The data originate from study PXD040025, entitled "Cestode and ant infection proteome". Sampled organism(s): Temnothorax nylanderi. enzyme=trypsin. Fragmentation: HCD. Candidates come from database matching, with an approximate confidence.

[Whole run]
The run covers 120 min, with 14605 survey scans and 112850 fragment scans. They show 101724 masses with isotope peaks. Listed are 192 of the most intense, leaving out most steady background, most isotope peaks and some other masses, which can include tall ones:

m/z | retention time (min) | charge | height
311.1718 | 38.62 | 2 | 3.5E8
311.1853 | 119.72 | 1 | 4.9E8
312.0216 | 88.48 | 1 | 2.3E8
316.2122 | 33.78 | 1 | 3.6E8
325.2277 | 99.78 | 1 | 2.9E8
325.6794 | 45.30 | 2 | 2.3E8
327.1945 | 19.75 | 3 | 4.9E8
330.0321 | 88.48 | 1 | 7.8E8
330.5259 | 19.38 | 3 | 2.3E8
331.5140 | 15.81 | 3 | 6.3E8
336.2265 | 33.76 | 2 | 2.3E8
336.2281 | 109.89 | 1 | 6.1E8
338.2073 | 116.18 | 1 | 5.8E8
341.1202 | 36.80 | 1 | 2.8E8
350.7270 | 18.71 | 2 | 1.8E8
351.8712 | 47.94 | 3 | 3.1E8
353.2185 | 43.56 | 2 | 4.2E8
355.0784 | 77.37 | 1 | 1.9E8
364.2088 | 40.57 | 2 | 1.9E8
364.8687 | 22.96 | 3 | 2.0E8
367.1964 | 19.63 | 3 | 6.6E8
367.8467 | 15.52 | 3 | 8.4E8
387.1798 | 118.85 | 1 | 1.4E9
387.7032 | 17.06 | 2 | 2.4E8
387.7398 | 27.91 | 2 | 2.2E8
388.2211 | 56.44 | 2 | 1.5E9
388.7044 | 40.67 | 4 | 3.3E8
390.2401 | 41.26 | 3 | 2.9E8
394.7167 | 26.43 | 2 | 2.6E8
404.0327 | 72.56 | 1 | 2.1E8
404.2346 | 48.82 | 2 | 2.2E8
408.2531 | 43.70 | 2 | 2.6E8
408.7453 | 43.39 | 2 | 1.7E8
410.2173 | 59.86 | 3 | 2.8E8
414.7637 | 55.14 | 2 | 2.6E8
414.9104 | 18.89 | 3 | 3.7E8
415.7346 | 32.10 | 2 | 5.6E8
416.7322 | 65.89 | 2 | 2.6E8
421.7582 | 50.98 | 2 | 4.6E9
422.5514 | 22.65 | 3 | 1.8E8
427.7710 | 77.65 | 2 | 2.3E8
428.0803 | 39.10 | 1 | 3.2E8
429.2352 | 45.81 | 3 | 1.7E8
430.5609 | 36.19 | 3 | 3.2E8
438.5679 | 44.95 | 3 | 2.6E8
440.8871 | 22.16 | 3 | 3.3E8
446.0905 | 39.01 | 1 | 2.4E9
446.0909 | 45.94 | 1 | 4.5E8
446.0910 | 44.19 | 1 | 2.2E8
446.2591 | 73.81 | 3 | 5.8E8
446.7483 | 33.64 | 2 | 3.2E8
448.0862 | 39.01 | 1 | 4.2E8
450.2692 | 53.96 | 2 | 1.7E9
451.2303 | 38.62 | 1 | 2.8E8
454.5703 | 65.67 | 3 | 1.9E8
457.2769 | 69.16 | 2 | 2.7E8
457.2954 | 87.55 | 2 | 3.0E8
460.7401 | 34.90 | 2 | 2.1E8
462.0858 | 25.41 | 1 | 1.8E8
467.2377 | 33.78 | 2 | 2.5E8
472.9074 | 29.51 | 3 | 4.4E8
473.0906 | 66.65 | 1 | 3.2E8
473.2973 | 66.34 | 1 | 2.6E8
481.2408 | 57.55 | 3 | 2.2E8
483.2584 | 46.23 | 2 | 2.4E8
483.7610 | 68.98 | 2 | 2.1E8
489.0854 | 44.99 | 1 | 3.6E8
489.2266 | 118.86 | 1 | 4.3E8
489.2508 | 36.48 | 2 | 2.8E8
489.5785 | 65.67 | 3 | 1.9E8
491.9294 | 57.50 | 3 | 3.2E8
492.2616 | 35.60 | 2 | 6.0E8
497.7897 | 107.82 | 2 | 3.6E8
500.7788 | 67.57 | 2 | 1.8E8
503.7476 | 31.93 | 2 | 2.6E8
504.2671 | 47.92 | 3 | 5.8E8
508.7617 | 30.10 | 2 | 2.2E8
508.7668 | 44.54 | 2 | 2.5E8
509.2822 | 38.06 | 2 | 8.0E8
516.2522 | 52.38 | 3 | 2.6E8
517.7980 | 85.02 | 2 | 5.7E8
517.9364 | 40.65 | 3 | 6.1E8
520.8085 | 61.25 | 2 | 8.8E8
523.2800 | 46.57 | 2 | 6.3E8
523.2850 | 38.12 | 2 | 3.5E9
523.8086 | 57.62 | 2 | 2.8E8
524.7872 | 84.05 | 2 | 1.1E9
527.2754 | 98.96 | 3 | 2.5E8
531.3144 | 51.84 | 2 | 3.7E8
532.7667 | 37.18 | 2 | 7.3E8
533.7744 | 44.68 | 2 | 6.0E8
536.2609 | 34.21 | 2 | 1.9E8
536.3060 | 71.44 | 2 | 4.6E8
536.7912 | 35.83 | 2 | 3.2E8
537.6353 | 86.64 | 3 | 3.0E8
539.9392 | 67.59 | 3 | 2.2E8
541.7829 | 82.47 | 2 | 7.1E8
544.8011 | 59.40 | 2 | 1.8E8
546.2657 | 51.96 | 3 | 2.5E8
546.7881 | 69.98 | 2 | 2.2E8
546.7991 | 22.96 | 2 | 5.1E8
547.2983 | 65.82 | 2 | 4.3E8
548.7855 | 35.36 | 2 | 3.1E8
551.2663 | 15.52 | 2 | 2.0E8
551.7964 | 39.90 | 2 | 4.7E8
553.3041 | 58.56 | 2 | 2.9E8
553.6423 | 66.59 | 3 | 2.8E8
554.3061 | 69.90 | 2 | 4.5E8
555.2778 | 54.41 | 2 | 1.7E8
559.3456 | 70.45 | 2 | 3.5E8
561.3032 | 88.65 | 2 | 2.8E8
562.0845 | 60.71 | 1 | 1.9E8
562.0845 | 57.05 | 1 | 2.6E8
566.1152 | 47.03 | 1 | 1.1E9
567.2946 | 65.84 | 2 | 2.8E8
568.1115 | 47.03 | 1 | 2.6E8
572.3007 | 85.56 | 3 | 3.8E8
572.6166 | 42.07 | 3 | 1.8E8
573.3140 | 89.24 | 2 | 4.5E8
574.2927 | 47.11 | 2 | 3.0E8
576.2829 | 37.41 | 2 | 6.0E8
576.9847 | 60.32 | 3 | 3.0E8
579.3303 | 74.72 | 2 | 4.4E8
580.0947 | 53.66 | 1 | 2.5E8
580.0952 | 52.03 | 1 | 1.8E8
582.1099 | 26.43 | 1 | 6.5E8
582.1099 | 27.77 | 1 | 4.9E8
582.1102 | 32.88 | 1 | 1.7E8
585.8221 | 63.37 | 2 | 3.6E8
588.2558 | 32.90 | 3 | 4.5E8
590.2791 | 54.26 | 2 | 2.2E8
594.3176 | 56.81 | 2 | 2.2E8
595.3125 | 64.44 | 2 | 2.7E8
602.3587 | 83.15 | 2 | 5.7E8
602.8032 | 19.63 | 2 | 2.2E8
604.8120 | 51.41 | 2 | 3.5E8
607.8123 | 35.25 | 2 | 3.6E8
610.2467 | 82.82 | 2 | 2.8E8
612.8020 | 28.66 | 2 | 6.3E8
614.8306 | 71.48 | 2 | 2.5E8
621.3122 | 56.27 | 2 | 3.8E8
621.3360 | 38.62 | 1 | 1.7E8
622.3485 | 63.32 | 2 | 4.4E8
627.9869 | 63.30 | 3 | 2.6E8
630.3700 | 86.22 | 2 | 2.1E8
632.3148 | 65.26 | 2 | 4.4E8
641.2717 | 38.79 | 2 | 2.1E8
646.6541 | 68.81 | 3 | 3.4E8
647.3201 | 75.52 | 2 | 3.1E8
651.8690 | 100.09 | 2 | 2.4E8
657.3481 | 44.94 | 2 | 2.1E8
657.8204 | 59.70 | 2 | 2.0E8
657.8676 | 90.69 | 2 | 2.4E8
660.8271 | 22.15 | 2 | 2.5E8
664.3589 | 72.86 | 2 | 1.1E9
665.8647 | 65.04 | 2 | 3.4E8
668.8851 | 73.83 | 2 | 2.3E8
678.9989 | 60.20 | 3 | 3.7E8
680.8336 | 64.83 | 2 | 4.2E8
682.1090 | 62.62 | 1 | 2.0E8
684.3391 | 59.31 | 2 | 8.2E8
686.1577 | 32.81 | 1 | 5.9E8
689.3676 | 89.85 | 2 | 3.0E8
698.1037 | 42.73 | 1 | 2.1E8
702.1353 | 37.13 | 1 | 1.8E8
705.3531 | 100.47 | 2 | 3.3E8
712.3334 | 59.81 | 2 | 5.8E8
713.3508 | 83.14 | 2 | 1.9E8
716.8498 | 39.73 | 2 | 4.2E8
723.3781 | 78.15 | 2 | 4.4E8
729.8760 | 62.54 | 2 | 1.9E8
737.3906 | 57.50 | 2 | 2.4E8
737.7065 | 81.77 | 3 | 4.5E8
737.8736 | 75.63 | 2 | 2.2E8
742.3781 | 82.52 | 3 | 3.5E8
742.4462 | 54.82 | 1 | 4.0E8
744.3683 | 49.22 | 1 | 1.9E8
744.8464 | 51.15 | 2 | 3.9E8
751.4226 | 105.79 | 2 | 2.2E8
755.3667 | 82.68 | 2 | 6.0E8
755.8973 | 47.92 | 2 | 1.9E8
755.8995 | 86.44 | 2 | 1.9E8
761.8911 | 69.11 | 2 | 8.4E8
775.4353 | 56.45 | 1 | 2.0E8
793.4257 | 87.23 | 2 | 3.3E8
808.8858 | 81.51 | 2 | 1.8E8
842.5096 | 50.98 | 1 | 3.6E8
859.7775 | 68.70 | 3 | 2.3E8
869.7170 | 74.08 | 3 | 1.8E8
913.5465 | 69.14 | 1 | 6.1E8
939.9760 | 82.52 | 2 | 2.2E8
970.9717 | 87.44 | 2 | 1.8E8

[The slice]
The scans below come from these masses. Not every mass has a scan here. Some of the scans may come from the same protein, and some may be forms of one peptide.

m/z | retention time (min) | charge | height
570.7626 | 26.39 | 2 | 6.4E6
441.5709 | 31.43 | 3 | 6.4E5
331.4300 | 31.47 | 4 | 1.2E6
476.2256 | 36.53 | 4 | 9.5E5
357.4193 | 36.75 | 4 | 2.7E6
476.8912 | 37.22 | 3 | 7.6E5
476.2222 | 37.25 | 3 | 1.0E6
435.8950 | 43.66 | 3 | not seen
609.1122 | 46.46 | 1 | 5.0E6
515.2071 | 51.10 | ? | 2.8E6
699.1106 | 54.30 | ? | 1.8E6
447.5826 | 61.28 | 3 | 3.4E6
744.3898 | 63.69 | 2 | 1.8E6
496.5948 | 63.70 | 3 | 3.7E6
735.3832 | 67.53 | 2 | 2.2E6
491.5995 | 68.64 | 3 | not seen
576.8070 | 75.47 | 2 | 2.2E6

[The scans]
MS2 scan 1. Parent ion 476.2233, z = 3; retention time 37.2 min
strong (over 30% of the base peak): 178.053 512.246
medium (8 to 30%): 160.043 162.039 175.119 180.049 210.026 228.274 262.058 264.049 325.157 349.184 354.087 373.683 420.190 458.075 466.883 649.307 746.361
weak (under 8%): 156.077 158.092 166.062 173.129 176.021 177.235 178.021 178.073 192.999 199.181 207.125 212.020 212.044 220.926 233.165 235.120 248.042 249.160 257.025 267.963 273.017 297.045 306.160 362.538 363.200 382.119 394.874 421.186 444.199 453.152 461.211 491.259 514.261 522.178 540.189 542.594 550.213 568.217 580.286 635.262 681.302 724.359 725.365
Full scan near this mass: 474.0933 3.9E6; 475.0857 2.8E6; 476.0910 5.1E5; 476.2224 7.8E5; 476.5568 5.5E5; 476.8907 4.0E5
Proposed sequence: M(ox)DHVS(-h2o)IPHYSSR [weak, 50%]; alternatively M(ox)D(-h2o)HVSIPHYSSR [very weak, 35%]
These differ only in where the modification sits.
Peak assignments, taking the likeliest candidate: 512.246: y4+; 373.683: y6++; 746.361: y6+; 175.119: y1+; 649.307: y5+; 349.184: y3+; 325.157: y5++; 550.213: b5-H2O+; 568.217: b5+; 382.119: b3-H2O+; 421.186: int. DHVS(-h2o); 681.302: b6+; 158.092: y1-NH3+

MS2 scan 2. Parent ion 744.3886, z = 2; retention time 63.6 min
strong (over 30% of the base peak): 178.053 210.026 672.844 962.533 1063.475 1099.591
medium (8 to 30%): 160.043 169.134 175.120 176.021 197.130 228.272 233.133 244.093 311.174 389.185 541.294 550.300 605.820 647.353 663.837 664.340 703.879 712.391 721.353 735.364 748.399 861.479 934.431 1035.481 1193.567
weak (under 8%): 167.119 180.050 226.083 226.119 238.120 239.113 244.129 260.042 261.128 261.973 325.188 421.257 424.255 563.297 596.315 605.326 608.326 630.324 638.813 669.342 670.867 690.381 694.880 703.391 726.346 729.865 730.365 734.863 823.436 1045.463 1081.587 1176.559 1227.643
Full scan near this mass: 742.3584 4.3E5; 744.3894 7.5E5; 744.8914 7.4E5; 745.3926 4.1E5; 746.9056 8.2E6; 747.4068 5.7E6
Proposed sequence: M(ox)LQHTLTPEVFR [very strong, 99%]
Peak assignments: 962.533: y8+; 1099.591: y9+; 647.353: y5+; 861.479: y7+; 712.391: p-CH4SO++; 748.399: y6+; 233.133: a2+; 197.130: b2-CH4SO+; 541.294: y9-H2O++; 389.185: b3+; 550.300: y4+; 175.120: y1+; 605.820: y10-NH3++; 261.128: b2+; 605.326: y10-H2O++; 325.188: b3-CH4SO+; 1081.587: y9-H2O+; 421.257: y3+; 630.324: y5-NH3+; 1227.643: y10+; 670.867: y11++; 563.297: b5-CH4SO+

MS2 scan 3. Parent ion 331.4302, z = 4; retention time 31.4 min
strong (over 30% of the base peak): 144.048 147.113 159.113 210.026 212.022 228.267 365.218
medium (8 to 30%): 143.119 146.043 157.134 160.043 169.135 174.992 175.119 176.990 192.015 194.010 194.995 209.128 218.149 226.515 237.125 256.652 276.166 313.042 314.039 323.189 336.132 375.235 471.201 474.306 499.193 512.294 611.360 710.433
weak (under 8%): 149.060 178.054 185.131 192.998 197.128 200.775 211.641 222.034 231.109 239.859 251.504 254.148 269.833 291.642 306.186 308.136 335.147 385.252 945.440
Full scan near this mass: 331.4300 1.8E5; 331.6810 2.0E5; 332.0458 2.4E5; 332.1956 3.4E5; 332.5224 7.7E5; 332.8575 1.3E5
Proposed sequence: QSHYPVVHVTR [very strong, 99%]
Peak assignments: 375.235: y3+; 256.652: y4++; 512.294: y4+; 175.119: y1+; 611.360: y5+; 336.132: b3-NH3+; 276.166: y2+; 710.433: y6+; 499.193: b4-NH3+; 269.833: y7+++; 335.147: b3-H2O+; 306.186: y5++

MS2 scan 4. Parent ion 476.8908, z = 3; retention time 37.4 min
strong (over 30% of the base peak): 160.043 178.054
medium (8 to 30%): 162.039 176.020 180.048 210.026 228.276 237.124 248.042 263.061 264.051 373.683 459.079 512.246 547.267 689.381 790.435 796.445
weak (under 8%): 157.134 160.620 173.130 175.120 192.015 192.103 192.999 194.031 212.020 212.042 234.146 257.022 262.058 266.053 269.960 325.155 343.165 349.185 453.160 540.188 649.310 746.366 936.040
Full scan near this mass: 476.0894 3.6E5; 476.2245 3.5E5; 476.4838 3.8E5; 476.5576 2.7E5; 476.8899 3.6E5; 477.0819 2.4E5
Proposed sequence: MDHVSIPHYSSR [moderate, 65%]
Peak assignments: 512.246: y4+; 373.683: y6++; 746.366: y6+; 649.310: y5+; 175.120: y1+; 349.185: y3+; 325.155: y5++

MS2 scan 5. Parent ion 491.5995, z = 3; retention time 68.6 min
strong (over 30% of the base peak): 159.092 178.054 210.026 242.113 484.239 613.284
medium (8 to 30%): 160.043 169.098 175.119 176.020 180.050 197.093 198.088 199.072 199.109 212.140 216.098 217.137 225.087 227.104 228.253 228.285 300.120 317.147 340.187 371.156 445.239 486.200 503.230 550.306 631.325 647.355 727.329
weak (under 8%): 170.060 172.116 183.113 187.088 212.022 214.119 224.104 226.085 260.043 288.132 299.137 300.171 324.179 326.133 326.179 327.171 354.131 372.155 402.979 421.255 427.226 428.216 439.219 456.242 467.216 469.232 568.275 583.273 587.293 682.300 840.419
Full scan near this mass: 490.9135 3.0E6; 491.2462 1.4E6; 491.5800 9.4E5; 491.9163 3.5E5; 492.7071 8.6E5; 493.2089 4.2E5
Proposed sequence: MLQHTLTPEVFR isolated at M+1 [very weak, 35%]
Peak assignments: 647.355: y5+; 175.119: y1+; 217.137: a2+; 550.306: y4+; 421.255: y3+; 324.179: y5++

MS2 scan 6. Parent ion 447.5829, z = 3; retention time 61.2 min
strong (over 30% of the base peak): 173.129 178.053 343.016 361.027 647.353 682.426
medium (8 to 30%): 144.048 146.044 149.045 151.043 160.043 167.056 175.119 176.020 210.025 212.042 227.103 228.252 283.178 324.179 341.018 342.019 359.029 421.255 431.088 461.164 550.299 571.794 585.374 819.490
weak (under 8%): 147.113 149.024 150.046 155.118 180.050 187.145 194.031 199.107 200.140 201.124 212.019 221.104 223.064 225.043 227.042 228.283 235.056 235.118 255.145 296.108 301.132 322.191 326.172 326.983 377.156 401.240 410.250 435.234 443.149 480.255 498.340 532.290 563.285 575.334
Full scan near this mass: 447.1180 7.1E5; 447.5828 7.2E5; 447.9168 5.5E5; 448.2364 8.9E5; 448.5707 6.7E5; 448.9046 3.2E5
Compared with scan 2, this peptide measures about 147.04 Da lighter. The peaks in common include scan 2's y1+, y3+, y4+ and y5+.
Proposed sequence: LQHTLTPEVFR [very strong, 99%]
Peak assignments: 647.353: y5+; 550.299: y4+; 324.179: y5++; 421.255: y3+; 175.119: y1+; 480.255: b4+; 575.334: b5-H2O+; 322.191: y2+; 532.290: y4-H2O+

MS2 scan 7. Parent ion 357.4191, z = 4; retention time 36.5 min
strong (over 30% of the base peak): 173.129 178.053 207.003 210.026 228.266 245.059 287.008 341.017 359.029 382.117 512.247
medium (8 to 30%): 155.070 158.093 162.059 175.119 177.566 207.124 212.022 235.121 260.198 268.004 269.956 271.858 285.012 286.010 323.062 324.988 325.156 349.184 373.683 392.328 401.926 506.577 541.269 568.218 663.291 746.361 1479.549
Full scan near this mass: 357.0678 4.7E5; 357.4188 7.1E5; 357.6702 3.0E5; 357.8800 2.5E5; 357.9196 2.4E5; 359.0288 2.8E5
Proposed sequence: M(ox)D(-h2o)HVSIPHYSSR [moderate, 80%]; alternatively M(ox)DHVS(-h2o)IPHYSSR [very weak, 10%]
These differ only in where the modification sits.
Peak assignments, taking the likeliest candidate: 512.247: y4+; 245.059: b2+; 382.117: b3+; 373.683: y6++; 325.156: y5++; 349.184: y3+; 175.119: y1+; 746.361: y6+; 568.218: b5+; 158.093: y1-NH3+; 663.291: b6-H2O+

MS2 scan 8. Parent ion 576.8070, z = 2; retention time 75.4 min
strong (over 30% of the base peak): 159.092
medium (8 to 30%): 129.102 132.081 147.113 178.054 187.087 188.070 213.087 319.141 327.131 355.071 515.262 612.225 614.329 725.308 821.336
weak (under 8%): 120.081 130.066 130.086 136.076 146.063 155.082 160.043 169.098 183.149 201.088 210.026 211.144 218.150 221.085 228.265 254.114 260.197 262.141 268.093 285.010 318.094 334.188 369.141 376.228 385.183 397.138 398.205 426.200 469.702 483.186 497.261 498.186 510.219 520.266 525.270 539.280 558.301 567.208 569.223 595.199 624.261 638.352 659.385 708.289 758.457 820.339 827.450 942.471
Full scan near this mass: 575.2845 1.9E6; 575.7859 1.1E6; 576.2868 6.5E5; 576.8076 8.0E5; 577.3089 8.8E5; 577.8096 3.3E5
Proposed sequence: LPDNVVPVHY [very strong, 99%]
Peak assignments: 319.141: y2+; 515.262: y4+; 614.329: y5+; 183.149: a2+; 520.266: y9++; 942.471: y8+; 211.144: b2+; 136.076: immonium Y; 638.352: b6+; 827.450: y7+; 539.280: b5+

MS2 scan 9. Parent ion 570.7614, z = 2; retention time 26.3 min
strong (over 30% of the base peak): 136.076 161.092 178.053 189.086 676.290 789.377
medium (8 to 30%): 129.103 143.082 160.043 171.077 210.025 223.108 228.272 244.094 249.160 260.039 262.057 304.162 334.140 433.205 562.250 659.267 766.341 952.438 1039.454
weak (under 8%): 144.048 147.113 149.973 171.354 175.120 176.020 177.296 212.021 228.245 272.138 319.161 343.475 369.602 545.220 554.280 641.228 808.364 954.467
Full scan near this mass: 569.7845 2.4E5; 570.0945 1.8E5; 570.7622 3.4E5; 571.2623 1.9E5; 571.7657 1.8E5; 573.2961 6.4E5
Proposed sequence: TSYINENGDK [very strong, 99%]
Peak assignments: 136.076: immonium Y; 676.290: y6+; 161.092: a2+; 789.377: y7+; 189.086: b2+; 952.438: y8+; 334.140: b3-H2O+; 433.205: y4+; 129.103: y1-H2O+; 659.267: y6-NH3+; 562.250: y5+; 171.077: b2-H2O+; 244.094: int. NE; 319.161: y3+; 147.113: y1+; 545.220: y5-NH3+

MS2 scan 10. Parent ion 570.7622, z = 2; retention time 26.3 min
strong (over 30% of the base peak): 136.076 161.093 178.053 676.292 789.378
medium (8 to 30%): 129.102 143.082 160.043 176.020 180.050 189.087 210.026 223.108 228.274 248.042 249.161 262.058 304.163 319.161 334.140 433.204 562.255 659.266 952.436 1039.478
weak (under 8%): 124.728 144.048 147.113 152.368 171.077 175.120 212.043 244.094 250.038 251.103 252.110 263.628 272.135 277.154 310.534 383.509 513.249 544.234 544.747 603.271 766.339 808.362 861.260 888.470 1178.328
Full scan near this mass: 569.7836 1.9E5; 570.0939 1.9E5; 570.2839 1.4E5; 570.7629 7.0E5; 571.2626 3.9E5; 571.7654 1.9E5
Same precursor as scan 9 and at about the same time. Shared peaks include scan 9's b2+, y1+, y3+, y4+, y5+, y6+, y7+ and y8+.
Proposed sequence: TSYINENGDK [very strong, 99%]
Peak assignments: 136.076: immonium Y; 676.292: y6+; 789.378: y7+; 161.093: a2+; 952.436: y8+; 334.140: b3-H2O+; 249.161: int. YI-CO; 189.087: b2+; 433.204: y4+; 223.108: int. SY-CO; 562.255: y5+; 129.102: y1-H2O+; 1039.478: y9+; 319.161: y3+; 659.266: y6-NH3+; 147.113: y1+; 244.094: int. NE; 544.234: y5-H2O+; 277.154: int. YI; 171.077: b2-H2O+; 251.103: int. SY

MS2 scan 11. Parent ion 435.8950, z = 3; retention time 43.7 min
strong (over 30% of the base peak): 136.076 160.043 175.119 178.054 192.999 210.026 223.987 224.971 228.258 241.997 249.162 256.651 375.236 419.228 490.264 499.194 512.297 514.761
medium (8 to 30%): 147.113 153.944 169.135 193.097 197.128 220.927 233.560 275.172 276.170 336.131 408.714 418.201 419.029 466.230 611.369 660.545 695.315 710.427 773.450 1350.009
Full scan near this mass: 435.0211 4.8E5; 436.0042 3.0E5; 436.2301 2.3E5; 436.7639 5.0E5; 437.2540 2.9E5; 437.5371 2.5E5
Compared with scan 3, this peptide measures about 17.03 Da lighter. The peaks in common include that scan's y1+, y2+, y3+, y4+, y4++, y5+ and y6+.
Proposed sequence: (pyro)-QSHYPVVHVTR [very strong, 99%]
Peak assignments: 136.076: immonium Y; 175.119: y1+; 256.651: y4++; 512.297: y4+; 499.194: b4+; 375.236: y3+; 336.131: b3+; 710.427: y6+; 276.170: y2+; 611.369: y5+; 466.230: b8++; 695.315: b6+

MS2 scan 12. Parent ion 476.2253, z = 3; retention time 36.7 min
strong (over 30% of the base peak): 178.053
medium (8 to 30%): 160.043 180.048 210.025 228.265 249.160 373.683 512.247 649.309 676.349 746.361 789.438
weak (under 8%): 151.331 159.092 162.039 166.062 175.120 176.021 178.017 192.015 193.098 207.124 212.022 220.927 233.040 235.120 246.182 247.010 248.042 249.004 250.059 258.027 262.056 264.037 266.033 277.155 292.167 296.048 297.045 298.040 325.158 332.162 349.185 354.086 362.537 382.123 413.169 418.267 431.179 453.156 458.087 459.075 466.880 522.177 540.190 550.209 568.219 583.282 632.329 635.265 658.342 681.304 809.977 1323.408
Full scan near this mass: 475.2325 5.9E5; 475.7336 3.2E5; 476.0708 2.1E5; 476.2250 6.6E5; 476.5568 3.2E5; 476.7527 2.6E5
Proposed sequence: M(ox)D(-h2o)HVSIPHYSSR [weak, 55%]; alternatively M(ox)DHVS(-h2o)IPHYSSR [very weak, 30%]
These differ only in where the modification sits.
Peak assignments, taking the likeliest candidate: 512.247: y4+; 373.683: y6++; 746.361: y6+; 649.309: y5+; 325.158: y5++; 349.185: y3+; 175.120: y1+; 568.219: b5+; 550.209: b5-H2O+; 681.304: b6+; 382.123: b3+; 332.162: y3-NH3+

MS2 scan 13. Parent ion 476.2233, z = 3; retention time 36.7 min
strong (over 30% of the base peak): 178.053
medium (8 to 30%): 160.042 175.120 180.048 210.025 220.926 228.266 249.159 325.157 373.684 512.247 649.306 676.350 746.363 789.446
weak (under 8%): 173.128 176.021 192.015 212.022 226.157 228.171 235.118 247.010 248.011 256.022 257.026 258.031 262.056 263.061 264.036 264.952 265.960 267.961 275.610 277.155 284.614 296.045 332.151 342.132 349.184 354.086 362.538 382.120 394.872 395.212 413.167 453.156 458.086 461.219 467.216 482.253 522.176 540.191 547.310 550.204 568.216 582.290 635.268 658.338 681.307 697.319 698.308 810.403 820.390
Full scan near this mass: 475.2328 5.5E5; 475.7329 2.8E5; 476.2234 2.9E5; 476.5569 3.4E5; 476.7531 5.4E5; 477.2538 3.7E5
Proposed sequence: M(ox)D(-h2o)HVSIPHYSSR [weak, 55%]; alternatively M(ox)DHVS(-h2o)IPHYSSR [very weak, 35%]
These differ only in where the modification sits.
Peak assignments, taking the likeliest candidate: 512.247: y4+; 746.363: y6+; 373.684: y6++; 649.306: y5+; 325.157: y5++; 175.120: y1+; 284.614: b5++; 349.184: y3+; 681.307: b6+; 568.216: b5+; 550.204: b5-H2O+; 394.872: y10+++; 275.610: b5-H2O++; 382.120: b3+

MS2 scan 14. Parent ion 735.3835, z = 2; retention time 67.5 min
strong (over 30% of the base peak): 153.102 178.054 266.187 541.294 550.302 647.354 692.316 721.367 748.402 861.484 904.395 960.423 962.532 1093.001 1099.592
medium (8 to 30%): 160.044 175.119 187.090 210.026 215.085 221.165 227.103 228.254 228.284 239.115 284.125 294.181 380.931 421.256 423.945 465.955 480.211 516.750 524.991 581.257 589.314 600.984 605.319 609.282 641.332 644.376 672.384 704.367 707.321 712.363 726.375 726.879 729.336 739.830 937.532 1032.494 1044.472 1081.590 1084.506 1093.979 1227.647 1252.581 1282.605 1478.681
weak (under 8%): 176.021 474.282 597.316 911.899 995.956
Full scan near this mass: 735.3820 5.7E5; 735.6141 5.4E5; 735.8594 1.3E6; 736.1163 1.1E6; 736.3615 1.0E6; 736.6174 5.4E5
Proposed sequence: unassigned

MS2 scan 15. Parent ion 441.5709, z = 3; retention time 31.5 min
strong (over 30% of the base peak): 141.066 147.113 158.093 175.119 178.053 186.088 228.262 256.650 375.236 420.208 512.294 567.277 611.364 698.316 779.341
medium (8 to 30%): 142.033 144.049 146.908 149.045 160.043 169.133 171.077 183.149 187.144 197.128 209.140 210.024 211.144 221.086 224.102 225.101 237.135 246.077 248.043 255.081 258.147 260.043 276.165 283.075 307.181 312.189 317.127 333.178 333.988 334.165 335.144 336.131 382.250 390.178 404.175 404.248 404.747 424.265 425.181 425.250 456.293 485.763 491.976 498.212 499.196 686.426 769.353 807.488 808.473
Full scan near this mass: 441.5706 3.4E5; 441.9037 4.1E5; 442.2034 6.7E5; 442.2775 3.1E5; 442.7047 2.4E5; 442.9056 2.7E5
Same neutral mass as scan 3, in a different charge state and at about the same time. The peaks in common include that scan's y1+, y2+, y3+, y4+, y4++ and y5+.
Proposed sequence: QSHYPVVHVTR [very strong, 99%]
Peak assignments: 158.093: y1-NH3+; 175.119: y1+; 512.294: y4+; 375.236: y3+; 256.650: y4++; 611.364: y5+; 499.196: b4-NH3+; 276.165: y2+; 336.131: b3-NH3+; 498.212: b4-H2O+; 807.488: y7+; 404.248: y7++; 335.144: b3-H2O+
Likely interfering peptide: NAMFSGEK [z=2] - 147.113: y1+; 186.088: b2+; 317.127: b3+; 333.178: y3+; 420.208: y4+; 567.277: y5+; 698.316: y6+; 769.353: y7+

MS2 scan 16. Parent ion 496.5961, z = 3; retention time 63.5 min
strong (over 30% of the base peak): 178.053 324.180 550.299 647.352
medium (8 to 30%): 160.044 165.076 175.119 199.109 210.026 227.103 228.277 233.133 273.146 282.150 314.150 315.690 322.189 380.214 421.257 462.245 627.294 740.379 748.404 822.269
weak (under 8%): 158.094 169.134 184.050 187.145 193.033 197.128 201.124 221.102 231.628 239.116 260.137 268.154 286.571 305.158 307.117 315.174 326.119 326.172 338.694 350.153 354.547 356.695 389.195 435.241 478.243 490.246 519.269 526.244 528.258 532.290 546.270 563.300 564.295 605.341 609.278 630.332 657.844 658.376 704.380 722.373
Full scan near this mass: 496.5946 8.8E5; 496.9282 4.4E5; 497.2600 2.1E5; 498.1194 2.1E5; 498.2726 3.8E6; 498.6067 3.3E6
The same neutral mass as scan 2, at another charge and at about the same time. The peaks in common include scan 2's y1+, y3+, y4+, y5+ and y6+.
Proposed sequence: M(ox)LQHTLTPEVFR [very strong, 99%]
Peak assignments: 647.352: y5+; 550.299: y4+; 324.180: y5++; 421.257: y3+; 175.119: y1+; 227.103: int. PE; 748.404: y6+; 199.109: int. TP; 233.133: a2+; 627.294: b5+; 462.245: b4-CH4SO+; 322.189: y2+; 314.150: b5++; 740.379: b6+; 326.172: int. PEV; 609.278: b5-H2O+; 526.244: b4+; 532.290: y4-H2O+; 158.094: y1-NH3+; 315.174: y5-H2O++; 722.373: b6-H2O+; 221.102: int. HT-H2O; 630.332: y5-NH3+; 197.128: b2-CH4SO+; 239.116: int. HT

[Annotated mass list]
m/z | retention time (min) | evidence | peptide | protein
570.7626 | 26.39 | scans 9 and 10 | TSYINENGDK | a variant or close relative of Aminopeptidase N (A0A4S2KPJ3)
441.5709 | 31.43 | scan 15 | QSHYPVVHVTR | a variant or close relative of Aminopeptidase N (A0A4S2KPJ3)
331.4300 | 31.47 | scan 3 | QSHYPVVHVTR | a variant or close relative of Aminopeptidase N (A0A4S2KPJ3)
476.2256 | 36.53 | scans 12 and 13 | M(ox)D(-h2o)HVSIPHYSSR (site uncertain) | a variant or close relative of Aminopeptidase N (A0A4S2KPJ3)
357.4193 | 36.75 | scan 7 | M(ox)D(-h2o)HVSIPHYSSR (site uncertain) | a variant or close relative of Aminopeptidase N (A0A4S2KPJ3)
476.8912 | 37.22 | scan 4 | MDHVSIPHYSSR (uncertain) | a variant or close relative of Aminopeptidase N (A0A4S2KPJ3), if the peptide is right
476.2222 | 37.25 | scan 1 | M(ox)DHVS(-h2o)IPHYSSR (site uncertain) | a variant or close relative of Aminopeptidase N (A0A4S2KPJ3)
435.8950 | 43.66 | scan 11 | (pyro)-QSHYPVVHVTR | a variant or close relative of Aminopeptidase N (A0A4S2KPJ3)
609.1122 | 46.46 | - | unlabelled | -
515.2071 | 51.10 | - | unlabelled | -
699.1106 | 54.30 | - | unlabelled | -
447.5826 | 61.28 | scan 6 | LQHTLTPEVFR | a variant or close relative of Aminopeptidase N (A0A4S2KPJ3)
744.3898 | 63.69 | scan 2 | M(ox)LQHTLTPEVFR | a variant or close relative of Aminopeptidase N (A0A4S2KPJ3)
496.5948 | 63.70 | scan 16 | M(ox)LQHTLTPEVFR | a variant or close relative of Aminopeptidase N (A0A4S2KPJ3)
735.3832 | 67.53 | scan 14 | unlabelled | -
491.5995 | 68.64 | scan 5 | MLQHTLTPEVFR isolated at M+1 (only a guess) | a variant or close relative of Aminopeptidase N (A0A4S2KPJ3), if the peptide is right
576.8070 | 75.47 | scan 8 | LPDNVVPVHY | Aminopeptidase N (A0A4S2KPJ3)

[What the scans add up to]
- Scans 1, 2, 3, 6, 7, 8, 9, 10, 11, 12, 13, 15 and 16: 6 peptides of Aminopeptidase N (DBV15_03903, A0A4S2KPJ3, Temnothorax longispinosus) or of its close relatives. Scans 4 and 5 may belong here too.